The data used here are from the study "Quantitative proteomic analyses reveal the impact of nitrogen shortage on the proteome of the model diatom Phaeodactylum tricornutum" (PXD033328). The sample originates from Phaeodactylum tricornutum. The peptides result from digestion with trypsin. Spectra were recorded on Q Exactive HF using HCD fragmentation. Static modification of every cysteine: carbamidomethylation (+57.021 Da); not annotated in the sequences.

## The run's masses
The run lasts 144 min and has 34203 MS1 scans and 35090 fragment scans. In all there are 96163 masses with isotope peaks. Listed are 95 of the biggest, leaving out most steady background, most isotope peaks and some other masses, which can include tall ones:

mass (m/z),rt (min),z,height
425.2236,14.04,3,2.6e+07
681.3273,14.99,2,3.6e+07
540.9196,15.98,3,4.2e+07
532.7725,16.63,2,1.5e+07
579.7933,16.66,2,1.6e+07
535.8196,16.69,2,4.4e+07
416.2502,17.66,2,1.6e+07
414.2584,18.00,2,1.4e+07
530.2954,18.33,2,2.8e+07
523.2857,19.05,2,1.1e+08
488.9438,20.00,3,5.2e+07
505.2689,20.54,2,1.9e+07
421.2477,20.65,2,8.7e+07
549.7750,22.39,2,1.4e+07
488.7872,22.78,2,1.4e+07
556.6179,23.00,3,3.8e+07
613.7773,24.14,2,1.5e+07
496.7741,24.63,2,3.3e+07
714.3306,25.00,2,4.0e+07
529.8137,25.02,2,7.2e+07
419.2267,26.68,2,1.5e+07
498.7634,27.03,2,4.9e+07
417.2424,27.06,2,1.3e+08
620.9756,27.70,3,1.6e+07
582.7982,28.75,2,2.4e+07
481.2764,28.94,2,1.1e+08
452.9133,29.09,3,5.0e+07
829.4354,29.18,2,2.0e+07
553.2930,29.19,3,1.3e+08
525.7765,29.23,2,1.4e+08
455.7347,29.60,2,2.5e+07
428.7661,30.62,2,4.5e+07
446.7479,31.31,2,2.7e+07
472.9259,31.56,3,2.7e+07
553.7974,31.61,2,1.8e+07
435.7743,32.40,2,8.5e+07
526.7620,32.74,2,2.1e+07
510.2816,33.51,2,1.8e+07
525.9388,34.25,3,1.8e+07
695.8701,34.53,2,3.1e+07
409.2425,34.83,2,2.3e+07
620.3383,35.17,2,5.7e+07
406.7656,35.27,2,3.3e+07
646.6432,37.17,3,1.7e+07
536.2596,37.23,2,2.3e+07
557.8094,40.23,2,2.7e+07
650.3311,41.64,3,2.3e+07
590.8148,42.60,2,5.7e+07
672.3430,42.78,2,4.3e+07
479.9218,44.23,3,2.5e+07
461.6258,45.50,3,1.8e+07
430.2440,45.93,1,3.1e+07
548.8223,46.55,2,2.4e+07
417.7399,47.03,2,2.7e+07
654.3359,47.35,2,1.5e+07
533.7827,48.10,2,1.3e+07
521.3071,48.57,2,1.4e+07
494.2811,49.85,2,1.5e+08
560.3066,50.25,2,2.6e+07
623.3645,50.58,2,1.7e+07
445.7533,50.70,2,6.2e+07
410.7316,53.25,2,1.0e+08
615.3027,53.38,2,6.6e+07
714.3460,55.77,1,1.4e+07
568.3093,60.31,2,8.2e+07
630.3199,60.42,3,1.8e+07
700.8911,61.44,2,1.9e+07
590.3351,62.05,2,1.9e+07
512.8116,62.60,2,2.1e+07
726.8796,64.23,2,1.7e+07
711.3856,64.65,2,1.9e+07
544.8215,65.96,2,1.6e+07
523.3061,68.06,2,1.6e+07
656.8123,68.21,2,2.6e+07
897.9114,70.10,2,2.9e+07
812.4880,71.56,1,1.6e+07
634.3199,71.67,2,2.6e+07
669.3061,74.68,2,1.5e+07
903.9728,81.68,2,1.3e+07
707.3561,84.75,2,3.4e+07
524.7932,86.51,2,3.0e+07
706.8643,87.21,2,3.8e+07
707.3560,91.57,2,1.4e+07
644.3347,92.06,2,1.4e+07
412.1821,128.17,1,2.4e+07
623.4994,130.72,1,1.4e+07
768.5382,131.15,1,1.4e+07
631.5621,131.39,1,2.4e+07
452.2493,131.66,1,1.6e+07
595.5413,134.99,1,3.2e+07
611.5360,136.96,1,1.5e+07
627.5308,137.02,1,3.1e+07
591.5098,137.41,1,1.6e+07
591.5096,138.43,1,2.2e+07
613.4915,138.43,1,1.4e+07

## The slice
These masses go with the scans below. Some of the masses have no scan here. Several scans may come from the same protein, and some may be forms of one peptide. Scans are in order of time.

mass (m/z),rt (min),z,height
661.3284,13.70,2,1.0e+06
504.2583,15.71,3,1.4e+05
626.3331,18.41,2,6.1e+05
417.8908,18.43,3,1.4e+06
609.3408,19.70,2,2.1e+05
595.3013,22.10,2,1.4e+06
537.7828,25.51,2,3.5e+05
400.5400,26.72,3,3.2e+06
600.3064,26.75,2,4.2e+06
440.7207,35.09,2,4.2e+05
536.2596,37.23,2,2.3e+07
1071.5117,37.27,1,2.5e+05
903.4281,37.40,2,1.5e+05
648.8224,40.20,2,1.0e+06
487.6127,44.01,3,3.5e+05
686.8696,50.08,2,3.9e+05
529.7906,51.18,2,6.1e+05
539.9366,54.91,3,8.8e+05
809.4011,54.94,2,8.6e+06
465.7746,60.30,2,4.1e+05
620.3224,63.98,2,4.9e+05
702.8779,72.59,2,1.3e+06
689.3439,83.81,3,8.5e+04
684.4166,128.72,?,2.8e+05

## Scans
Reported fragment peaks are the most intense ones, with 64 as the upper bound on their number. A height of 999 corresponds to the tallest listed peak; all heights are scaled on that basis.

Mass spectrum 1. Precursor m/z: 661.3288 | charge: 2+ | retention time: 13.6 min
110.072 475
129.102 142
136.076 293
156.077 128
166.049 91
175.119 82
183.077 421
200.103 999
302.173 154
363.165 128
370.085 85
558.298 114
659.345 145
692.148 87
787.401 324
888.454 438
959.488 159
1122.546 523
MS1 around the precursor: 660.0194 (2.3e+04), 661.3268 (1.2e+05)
Peptide call: AQYATQTANTPR 99%
Ions assigned: 175.119 (y1) | 558.298 (y5) | 659.345 (y6) | 787.401 (y7) | 888.454 (y8) | 959.488 (y9) | 1122.546 (y10) | 200.103 (b2) | 363.165 (b3) | 183.077 (b2-NH3) | 136.076 (Imm-Y)

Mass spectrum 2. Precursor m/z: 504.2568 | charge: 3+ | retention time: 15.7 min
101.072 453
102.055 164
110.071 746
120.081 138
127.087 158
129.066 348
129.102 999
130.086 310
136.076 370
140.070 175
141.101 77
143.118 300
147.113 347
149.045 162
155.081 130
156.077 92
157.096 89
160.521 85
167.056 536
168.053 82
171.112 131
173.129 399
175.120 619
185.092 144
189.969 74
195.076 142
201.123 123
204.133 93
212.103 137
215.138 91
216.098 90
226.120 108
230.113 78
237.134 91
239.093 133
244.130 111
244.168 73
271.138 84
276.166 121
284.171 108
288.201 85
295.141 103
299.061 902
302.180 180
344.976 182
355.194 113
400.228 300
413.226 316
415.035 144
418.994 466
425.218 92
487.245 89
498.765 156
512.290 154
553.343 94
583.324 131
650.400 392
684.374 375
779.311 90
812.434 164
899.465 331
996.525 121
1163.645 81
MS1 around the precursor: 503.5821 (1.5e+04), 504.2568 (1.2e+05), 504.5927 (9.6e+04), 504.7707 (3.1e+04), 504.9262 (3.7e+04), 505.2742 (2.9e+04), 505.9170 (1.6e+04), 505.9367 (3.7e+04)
Peptide call: ETGLNPSQTAVHTR 99%
Ions assigned: 175.120 (y1) | 276.166 (y2) | 413.226 (y3) | 512.290 (y4) | 583.324 (y5) | 684.374 (y6) | 812.434 (y7) | 899.465 (y8) | 996.525 (y9) | 498.765 (y9(2+)) | 102.055 (a1) | 101.072 (Imm-Q) | 110.071 (Imm-H)

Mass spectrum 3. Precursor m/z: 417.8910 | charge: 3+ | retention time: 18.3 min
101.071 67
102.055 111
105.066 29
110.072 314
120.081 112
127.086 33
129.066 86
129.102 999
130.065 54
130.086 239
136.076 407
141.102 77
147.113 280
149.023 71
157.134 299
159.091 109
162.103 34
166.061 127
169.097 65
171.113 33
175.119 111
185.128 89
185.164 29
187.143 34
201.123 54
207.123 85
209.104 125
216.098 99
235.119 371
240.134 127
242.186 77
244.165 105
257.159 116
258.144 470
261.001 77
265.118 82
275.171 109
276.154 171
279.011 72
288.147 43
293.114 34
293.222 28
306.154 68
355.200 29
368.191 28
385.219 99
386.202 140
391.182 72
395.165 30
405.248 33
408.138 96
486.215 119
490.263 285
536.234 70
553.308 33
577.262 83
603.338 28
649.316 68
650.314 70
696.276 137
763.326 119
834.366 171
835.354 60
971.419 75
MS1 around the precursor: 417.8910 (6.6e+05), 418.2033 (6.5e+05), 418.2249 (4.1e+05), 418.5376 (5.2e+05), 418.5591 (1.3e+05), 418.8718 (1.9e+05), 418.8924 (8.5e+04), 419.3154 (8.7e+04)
Peptide call: LKYEDLSQQK 99%
Ions assigned: 147.113 (y1) | 275.171 (y2) | 490.263 (y4) | 603.338 (y5) | 242.186 (b2) | 405.248 (b3) | 649.316 (b5) | 129.102 (y1-H2O) | 130.086 (y1-NH3) | 257.159 (y2-H2O) | 258.144 (y2-NH3) | 385.219 (y3-H2O) | 386.202 (y3-NH3) | 408.138 (int. YED) | 536.234 (int. KYED) | 101.071 (Imm-Q) | 102.055 (Imm-E) | 136.076 (Imm-Y)
Probably co-isolated: LAPHAGEWDEK/3 at m/z 418.20, with 185.128 (b2) | 276.154 (y2) | 391.182 (y3) | 577.262 (y4) | 763.326 (y6) | 834.366 (y7) | 971.419 (y8)

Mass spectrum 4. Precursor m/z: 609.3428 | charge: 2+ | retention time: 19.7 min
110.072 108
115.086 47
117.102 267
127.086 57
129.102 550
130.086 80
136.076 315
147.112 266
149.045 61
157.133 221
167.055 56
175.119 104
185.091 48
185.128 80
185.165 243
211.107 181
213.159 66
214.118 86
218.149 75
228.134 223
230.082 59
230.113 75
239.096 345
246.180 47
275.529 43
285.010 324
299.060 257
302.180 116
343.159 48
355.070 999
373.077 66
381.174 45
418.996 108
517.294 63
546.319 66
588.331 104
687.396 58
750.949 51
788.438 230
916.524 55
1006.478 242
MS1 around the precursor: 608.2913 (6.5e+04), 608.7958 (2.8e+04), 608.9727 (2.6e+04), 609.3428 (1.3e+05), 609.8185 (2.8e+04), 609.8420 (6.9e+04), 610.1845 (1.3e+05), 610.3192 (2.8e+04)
Peptide call: VQTTTVAAEAVK 99%
Ions assigned: 147.112 (y1) | 246.180 (y2) | 517.294 (y5) | 588.331 (y6) | 687.396 (y7) | 788.438 (y8) | 228.134 (b2) | 129.102 (y1-H2O) | 130.086 (y1-NH3) | 211.107 (b2-NH3)

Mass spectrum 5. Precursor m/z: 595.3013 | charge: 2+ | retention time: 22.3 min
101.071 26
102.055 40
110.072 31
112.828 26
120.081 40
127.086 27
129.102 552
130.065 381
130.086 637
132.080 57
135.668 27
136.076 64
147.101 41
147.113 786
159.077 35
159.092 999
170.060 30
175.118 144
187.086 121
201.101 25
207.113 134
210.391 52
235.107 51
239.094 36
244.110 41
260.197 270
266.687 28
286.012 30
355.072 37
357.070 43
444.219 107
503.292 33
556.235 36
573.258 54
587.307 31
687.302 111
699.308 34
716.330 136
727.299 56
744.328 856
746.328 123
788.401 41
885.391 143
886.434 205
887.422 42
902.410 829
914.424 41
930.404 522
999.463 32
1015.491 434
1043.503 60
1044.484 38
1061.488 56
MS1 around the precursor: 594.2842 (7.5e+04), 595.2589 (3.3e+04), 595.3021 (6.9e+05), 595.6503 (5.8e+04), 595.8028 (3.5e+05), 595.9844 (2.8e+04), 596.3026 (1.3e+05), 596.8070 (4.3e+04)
Peptide call: RGTEEGGGWLK 99%
Ions assigned: 147.113 (y1) | 260.197 (y2) | 503.292 (y4) | 444.219 (b4) | 573.258 (b5) | 687.302 (b7) | 744.328 (b8) | 930.404 (b9) | 1043.503 (b10) | 129.102 (y1-H2O) | 130.086 (y1-NH3) | 1015.491 (y10-H2O) | 556.235 (b5-NH3) | 727.299 (b8-NH3) | 716.330 (a8) | 902.410 (a9) | 159.077 (int. GT) | 244.110 (int. GW) | 102.055 (Imm-E) | 159.092 (Imm-W)

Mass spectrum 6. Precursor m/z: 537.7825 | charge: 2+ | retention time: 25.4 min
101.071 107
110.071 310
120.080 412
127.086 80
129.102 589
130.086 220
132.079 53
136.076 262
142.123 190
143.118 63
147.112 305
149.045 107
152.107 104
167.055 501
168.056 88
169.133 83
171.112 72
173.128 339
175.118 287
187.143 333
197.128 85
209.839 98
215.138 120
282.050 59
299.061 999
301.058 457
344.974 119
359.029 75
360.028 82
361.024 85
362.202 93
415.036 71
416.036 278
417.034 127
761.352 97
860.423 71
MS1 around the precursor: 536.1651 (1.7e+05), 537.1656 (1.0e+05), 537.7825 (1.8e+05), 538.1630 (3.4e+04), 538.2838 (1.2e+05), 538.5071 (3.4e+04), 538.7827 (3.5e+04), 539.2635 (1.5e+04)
Peptide call: LTVDFHTNK 75%
Ions assigned: 147.112 (y1) | 362.202 (y3) | 761.352 (y6) | 860.423 (y7) | 215.138 (b2) | 129.102 (y1-H2O) | 130.086 (y1-NH3) | 197.128 (b2-H2O) | 187.143 (a2) | 110.071 (Imm-H) | 120.080 (Imm-F)

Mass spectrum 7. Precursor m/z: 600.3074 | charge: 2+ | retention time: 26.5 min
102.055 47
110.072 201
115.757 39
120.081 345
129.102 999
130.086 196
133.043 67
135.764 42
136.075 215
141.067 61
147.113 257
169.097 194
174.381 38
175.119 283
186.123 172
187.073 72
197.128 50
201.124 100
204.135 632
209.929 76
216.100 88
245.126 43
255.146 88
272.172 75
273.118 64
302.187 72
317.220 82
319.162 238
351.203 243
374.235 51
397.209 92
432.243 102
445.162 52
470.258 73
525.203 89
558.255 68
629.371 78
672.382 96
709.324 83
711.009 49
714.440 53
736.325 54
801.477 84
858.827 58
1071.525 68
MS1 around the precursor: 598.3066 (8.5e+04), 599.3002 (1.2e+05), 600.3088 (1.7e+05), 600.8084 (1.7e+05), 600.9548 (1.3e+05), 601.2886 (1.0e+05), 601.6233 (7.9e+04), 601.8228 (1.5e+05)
Peptide call: KYDGTGNIFGK 99%
Ions assigned: 147.113 (y1) | 204.135 (y2) | 351.203 (y3) | 736.325 (b7) | 129.102 (y1-H2O) | 130.086 (y1-NH3) | 186.123 (y2-H2O) | 216.100 (int. GTG) | 273.118 (int. TGN) | 120.081 (Imm-F) | 136.075 (Imm-Y)

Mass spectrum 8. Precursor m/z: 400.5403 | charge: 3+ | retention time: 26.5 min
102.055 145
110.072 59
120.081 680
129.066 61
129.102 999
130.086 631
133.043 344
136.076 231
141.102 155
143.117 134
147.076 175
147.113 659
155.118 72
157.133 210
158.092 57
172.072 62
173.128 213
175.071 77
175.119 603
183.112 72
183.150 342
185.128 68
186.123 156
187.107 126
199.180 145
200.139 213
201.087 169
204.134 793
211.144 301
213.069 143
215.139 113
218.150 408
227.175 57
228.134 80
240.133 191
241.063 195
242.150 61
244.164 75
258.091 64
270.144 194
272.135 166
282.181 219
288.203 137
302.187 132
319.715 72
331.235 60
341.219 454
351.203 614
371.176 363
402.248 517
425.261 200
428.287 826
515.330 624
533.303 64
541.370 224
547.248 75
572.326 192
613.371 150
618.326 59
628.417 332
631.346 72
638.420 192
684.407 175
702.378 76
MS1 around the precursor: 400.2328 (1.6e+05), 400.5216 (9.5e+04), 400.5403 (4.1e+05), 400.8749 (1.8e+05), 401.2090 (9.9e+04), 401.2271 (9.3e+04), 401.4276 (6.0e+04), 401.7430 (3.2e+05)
The same neutral mass as scan 7, in a different charge state and at about the same time. Shared peaks include that scan's y1, y2 and y3.
Peptide call: KYDGTGNIFGK 90%
Ions assigned: 147.113 (y1) | 204.134 (y2) | 351.203 (y3) | 129.102 (y1-H2O) | 130.086 (y1-NH3) | 186.123 (y2-H2O) | 187.107 (y2-NH3) | 618.326 (y6-NH3) | 547.248 (b5-H2O) | 120.081 (Imm-F) | 136.076 (Imm-Y)

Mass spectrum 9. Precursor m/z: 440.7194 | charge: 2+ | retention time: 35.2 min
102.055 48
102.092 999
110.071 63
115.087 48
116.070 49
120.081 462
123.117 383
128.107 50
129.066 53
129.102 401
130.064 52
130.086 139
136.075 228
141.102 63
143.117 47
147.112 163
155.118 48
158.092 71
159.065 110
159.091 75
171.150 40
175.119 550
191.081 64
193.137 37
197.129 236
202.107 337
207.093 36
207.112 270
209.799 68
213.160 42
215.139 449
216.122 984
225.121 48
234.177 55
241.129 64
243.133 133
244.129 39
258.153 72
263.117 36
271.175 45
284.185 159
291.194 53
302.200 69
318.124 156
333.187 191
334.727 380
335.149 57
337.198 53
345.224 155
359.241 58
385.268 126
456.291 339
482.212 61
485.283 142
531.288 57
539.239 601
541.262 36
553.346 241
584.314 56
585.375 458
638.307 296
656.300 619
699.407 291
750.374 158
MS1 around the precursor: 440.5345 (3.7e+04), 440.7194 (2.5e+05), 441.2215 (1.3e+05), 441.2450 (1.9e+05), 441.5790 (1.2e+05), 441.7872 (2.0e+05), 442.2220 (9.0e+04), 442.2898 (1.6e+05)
Peptide call: ELVGFCR 90%
Ions assigned: 175.119 (y1) | 335.149 (y2) | 482.212 (y3) | 539.239 (y4) | 638.307 (y5) | 243.133 (b2) | 158.092 (y1-NH3) | 318.124 (y2-NH3) | 225.121 (b2-H2O) | 102.055 (a1) | 215.139 (a2) | 120.081 (Imm-F)
Probably co-isolated: TRPADDLPPALR/3 at m/z 441.25, with 359.241 (y3) | 456.291 (y4) | 553.346 (y5) | 656.300 (b6)

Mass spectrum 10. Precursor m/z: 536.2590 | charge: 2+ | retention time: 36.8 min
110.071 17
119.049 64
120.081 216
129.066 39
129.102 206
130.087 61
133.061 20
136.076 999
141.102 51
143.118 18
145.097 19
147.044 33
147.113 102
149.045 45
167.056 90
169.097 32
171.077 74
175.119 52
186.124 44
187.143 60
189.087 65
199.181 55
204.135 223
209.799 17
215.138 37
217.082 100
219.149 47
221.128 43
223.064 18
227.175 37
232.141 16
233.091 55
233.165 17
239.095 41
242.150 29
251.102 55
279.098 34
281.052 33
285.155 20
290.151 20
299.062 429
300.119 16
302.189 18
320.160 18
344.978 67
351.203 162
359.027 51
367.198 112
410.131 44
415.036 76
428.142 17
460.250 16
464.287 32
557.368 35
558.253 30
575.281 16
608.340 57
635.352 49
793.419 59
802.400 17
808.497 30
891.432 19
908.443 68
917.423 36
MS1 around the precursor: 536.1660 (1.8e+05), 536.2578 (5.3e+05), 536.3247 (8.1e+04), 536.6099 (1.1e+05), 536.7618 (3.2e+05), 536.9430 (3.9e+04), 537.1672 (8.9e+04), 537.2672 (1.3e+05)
Relative to scan 8, the neutral mass is about 128.10 Da lighter. Recurring here: scan 8's y1, y2 and y3.
Peptide call: YDGTGNIFGK 99%
Ions assigned: 147.113 (y1) | 204.135 (y2) | 351.203 (y3) | 464.287 (y4) | 635.352 (y6) | 793.419 (y8) | 908.443 (y9) | 279.098 (b2) | 129.102 (y1-H2O) | 130.087 (y1-NH3) | 186.124 (y2-H2O) | 251.102 (a2) | 285.155 (int. GNI) | 120.081 (Imm-F) | 136.076 (Imm-Y)

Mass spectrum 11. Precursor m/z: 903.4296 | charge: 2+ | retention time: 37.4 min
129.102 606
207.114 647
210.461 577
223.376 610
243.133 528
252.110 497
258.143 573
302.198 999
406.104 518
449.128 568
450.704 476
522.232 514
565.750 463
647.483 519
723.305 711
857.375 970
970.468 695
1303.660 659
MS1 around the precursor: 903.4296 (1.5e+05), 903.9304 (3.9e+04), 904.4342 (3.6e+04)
Peptide call: LESFNHELLNSSCQK 90%
Ions assigned: 522.232 (y4) | 723.305 (y6) | 243.133 (b2) | 857.375 (b7) | 970.468 (b8) | 129.102 (y1-H2O) | 258.143 (y2-NH3)

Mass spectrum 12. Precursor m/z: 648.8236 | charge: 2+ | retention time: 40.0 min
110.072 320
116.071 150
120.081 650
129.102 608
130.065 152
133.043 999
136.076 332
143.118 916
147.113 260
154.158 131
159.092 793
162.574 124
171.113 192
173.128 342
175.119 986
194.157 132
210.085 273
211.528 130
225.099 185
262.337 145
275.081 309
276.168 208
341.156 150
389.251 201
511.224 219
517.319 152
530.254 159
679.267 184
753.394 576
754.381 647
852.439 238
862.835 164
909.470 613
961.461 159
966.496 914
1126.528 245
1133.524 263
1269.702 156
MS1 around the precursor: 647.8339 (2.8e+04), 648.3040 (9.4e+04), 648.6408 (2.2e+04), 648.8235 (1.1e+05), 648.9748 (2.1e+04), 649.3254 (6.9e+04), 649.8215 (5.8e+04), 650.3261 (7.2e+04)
Peptide call: GLCGGVNSYITR 99%
Ions assigned: 175.119 (y1) | 276.168 (y2) | 389.251 (y3) | 753.394 (y6) | 909.470 (y8) | 966.496 (y9) | 1126.528 (y10) | 171.113 (b2) | 143.118 (a2) | 275.081 (int. CGG) | 133.043 (Imm-C(cam)) | 136.076 (Imm-Y)

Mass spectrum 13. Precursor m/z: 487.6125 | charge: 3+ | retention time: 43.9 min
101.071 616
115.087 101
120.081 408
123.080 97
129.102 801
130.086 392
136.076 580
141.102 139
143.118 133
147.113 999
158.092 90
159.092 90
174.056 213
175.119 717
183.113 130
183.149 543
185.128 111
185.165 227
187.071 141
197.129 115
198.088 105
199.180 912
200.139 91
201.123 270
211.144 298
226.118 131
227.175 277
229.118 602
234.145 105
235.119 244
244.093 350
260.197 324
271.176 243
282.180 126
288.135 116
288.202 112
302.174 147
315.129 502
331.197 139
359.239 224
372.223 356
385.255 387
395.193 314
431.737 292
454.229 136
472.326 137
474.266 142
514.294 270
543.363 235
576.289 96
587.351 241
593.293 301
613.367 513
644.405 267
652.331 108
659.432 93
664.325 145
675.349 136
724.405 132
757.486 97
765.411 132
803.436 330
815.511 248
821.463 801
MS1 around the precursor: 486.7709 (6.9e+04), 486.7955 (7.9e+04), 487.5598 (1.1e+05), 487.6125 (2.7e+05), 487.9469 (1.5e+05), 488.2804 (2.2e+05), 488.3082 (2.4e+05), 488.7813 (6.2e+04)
Peptide call: LLADQVPHLNNVK 99%
Ions assigned: 147.113 (y1) | 474.266 (y4) | 587.351 (y5) | 724.405 (y6) | 821.463 (y7) | 227.175 (b2) | 129.102 (y1-H2O) | 130.086 (y1-NH3) | 199.180 (a2) | 315.129 (int. ADQ) | 576.289 (int. PHLNN) | 101.071 (Imm-Q)

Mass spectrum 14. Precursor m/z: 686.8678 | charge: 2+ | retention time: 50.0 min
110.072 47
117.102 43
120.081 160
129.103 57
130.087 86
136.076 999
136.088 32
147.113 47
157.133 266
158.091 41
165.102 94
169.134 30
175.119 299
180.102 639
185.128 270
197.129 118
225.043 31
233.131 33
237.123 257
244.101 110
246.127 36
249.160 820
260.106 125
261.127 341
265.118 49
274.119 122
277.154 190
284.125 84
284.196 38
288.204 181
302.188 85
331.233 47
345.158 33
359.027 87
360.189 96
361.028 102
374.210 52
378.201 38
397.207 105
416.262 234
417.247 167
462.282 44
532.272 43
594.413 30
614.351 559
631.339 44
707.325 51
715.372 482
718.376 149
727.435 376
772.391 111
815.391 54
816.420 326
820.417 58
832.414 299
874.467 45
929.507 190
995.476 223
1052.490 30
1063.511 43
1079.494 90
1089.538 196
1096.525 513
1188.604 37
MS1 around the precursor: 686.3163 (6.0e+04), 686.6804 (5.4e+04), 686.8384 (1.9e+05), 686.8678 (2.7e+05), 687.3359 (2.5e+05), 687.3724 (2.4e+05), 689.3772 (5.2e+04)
Peptide call: AIVCLTPSDAVAR 99%
Ions assigned: 175.119 (y1) | 416.262 (y4) | 715.372 (y7) | 816.420 (y8) | 929.507 (y9) | 1089.538 (y10) | 1188.604 (y11) | 185.128 (b2) | 284.196 (b3) | 158.091 (y1-NH3) | 157.133 (a2)
Probably co-isolated: YITYNSVDELR/2 at m/z 686.84, with 277.154 (b2) | 288.204 (y2) | 378.201 (b3) | 417.247 (y3) | 532.272 (y4) | 631.339 (y5) | 718.376 (y6) | 832.414 (y7) | 995.476 (y8) | 1096.525 (y9)

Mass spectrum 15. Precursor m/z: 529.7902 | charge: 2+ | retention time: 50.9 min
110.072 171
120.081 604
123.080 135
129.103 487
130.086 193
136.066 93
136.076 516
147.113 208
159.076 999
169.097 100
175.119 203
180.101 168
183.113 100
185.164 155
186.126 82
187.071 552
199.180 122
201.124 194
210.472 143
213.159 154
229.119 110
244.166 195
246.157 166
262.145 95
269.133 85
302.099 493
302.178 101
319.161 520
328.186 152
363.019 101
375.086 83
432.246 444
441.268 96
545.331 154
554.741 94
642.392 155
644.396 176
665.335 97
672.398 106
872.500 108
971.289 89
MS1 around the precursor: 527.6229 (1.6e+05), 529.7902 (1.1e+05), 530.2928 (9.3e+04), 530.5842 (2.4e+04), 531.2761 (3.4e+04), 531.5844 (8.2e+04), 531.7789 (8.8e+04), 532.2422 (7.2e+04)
Peptide call: DADIVLIGDK 99%
Ions assigned: 147.113 (y1) | 319.161 (y3) | 432.246 (y4) | 545.331 (y5) | 644.396 (y6) | 187.071 (b2) | 302.099 (b3) | 129.103 (y1-H2O) | 130.086 (y1-NH3) | 159.076 (a2) | 185.164 (int. IV-CO) | 201.124 (int. DI-CO) | 213.159 (int. IV) | 229.119 (int. DI) | 328.186 (int. DIV) | 441.268 (int. DIVL)

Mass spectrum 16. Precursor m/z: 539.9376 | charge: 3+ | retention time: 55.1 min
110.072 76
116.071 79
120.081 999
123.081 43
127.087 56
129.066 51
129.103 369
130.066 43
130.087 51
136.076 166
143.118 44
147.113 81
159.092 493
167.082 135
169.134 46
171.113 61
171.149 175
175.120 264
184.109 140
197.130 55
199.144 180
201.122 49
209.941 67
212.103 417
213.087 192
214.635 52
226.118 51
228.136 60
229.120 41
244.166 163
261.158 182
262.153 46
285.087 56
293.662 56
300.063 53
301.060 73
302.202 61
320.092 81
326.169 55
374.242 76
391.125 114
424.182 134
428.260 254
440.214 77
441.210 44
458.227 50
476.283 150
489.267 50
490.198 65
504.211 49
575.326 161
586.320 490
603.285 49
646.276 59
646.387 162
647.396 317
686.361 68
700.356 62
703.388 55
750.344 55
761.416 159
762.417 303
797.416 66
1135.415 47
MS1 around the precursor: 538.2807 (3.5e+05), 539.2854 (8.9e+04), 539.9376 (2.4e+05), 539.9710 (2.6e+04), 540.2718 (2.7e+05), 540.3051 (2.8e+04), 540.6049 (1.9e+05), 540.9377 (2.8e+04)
Peptide call: VAGM(ox)DLFAPNPDINK 99%
Ions assigned: 147.113 (y1) | 261.158 (y2) | 374.242 (y3) | 489.267 (y4) | 586.320 (y5) | 293.662 (y5(2+)) | 700.356 (y6) | 797.416 (y7) | 171.113 (b2) | 228.136 (b3) | 490.198 (b5) | 603.285 (b6) | 750.344 (b7) | 129.103 (y1-H2O) | 130.087 (y1-NH3) | 143.118 (a2) | 320.092 (int. GM(ox)D) | 326.169 (int. PDI) | 424.182 (int. PNPD) | 440.214 (int. NPDI) | 120.081 (Imm-F)

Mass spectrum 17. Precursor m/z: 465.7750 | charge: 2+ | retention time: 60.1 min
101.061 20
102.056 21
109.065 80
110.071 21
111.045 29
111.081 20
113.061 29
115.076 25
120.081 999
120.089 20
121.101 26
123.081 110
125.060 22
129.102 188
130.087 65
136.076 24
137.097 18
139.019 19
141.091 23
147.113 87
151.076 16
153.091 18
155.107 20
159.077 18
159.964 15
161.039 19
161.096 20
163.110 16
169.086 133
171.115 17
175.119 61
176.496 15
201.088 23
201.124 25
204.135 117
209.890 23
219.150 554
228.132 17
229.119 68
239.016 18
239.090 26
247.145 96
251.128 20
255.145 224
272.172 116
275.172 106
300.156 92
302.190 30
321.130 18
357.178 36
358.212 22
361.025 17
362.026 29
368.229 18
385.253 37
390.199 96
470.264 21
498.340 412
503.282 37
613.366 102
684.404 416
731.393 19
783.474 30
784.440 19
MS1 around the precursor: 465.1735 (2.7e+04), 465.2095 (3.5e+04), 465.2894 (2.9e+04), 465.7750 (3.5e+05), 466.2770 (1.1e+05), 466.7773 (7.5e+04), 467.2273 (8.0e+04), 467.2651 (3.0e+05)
Peptide call: FVADILPR 99%
Ions assigned: 175.119 (y1) | 272.172 (y2) | 385.253 (y3) | 498.340 (y4) | 613.366 (y5) | 684.404 (y6) | 783.474 (y7) | 247.145 (b2) | 255.145 (y2-NH3) | 368.229 (y3-NH3) | 219.150 (a2) | 201.124 (int. DI-CO) | 229.119 (int. DI) | 300.156 (int. ADI) | 120.081 (Imm-F)

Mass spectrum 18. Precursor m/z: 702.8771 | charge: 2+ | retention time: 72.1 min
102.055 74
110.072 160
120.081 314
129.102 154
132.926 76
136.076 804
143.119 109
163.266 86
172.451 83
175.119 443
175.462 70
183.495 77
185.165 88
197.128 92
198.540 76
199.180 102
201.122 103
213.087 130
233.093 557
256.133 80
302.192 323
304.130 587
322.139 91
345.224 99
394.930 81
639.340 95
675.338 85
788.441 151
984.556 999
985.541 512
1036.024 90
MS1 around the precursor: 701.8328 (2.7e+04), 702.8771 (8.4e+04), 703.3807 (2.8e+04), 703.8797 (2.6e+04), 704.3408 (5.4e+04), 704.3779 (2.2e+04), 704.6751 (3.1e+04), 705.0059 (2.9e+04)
Peptide call: YSAVPVINALSDR 90%
Ions assigned: 175.119 (y1) | 675.338 (y6) | 788.441 (y7) | 984.556 (y9) | 322.139 (b3) | 233.093 (b2-H2O) | 304.130 (b3-H2O) | 197.128 (int. VP) | 201.122 (int. LS) | 136.076 (Imm-Y)

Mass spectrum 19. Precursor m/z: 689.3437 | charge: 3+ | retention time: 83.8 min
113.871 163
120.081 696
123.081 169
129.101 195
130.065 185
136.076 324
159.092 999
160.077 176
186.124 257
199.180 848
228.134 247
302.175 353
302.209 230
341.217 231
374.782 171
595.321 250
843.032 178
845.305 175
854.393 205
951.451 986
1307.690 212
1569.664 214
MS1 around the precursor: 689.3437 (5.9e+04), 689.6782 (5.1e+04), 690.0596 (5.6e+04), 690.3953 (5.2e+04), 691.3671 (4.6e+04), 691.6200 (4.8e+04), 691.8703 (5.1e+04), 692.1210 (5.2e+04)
Peptide call: KEDSSVVAWLPSGDSFSVR 60%
Ions assigned: 595.321 (y5) | 854.393 (y8) | 951.451 (y9) | 120.081 (Imm-F) | 159.092 (Imm-W)

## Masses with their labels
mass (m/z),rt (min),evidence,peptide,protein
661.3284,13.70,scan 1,AQYATQTANTPR,ornithine carbamoyltransferase (B7GBF1)
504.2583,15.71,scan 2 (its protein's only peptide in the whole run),ETGLNPSQTAVHTR,Lecithin:cholesterol acyltransferase (B7FQY9) (rests on one peptide)
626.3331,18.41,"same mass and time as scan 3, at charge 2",LKYEDLSQQK,Uncharacterized protein (A0A8J9X6N9)
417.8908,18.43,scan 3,LKYEDLSQQK,Uncharacterized protein (A0A8J9X6N9)
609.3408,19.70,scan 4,VQTTTVAAEAVK,ornithine carbamoyltransferase (B7GBF1)
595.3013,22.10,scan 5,RGTEEGGGWLK,Uncharacterized protein (A0A8J9X6N9)
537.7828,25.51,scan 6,LTVDFHTNK (uncertain),"40S ribosomal protein S17 (A0A8J9X8E5), if the peptide is right"
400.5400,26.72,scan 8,KYDGTGNIFGK,Uncharacterized protein (A0A8J9X6N9)
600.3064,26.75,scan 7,KYDGTGNIFGK,Uncharacterized protein (A0A8J9X6N9)
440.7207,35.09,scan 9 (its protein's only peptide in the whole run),ELVGFCR,NADP-dependent oxidoreductase domain-containing protein (B7FT40) (rests on one peptide)
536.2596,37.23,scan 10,YDGTGNIFGK,Uncharacterized protein (A0A8J9X6N9)
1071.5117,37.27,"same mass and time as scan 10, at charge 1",YDGTGNIFGK,Uncharacterized protein (A0A8J9X6N9)
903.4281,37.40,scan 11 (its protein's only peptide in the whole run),LESFNHELLNSSCQK,rps10 (rests on one peptide)
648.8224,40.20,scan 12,GLCGGVNSYITR,"ATP synthase subunit gamma, mitochondrial (B7FTE2)"
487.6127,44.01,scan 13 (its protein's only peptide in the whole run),LLADQVPHLNNVK,Uncharacterized protein (B7FTL9) (rests on one peptide)
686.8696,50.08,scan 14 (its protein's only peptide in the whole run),AIVCLTPSDAVAR,PK3 (rests on one peptide)
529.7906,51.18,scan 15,DADIVLIGDK,"ATP synthase subunit gamma, mitochondrial (B7FTE2)"
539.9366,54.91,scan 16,VAGM(ox)DLFAPNPDINK,Uncharacterized protein (A0A8J9X6N9)
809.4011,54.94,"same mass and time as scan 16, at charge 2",VAGM(ox)DLFAPNPDINK,Uncharacterized protein (A0A8J9X6N9)
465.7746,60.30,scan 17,FVADILPR,HSF-type DNA-binding domain-containing protein (A0A8J9WZE7)
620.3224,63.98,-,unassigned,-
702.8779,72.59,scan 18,YSAVPVINALSDR,ornithine carbamoyltransferase (B7GBF1)
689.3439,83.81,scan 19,KEDSSVVAWLPSGDSFSVR (uncertain),"HSF-type DNA-binding domain-containing protein (A0A8J9WZE7), if the peptide is right"
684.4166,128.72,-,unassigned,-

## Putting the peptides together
- Scans 1, 4 and 18: 3 peptides of ornithine carbamoyltransferase (PHATRDRAFT_30514, B7GBF1). These scans cover residues 67-78, 157-169 and 249-260 of its 351 residues.
- Scans 3, 5, 7, 8, 10 and 16: 5 peptides of Uncharacterized protein (PTTT1_LOCUS38494, A0A8J9X6N9). These scans cover residues 1-15, 78-88 and 99-119 of its 126 residues.
- Scans 12 and 15: 2 peptides of ATP synthase subunit gamma, mitochondrial (PHATRDRAFT_18398, B7FTE2). These scans cover residues 103-114 and 129-138 of its 305 residues.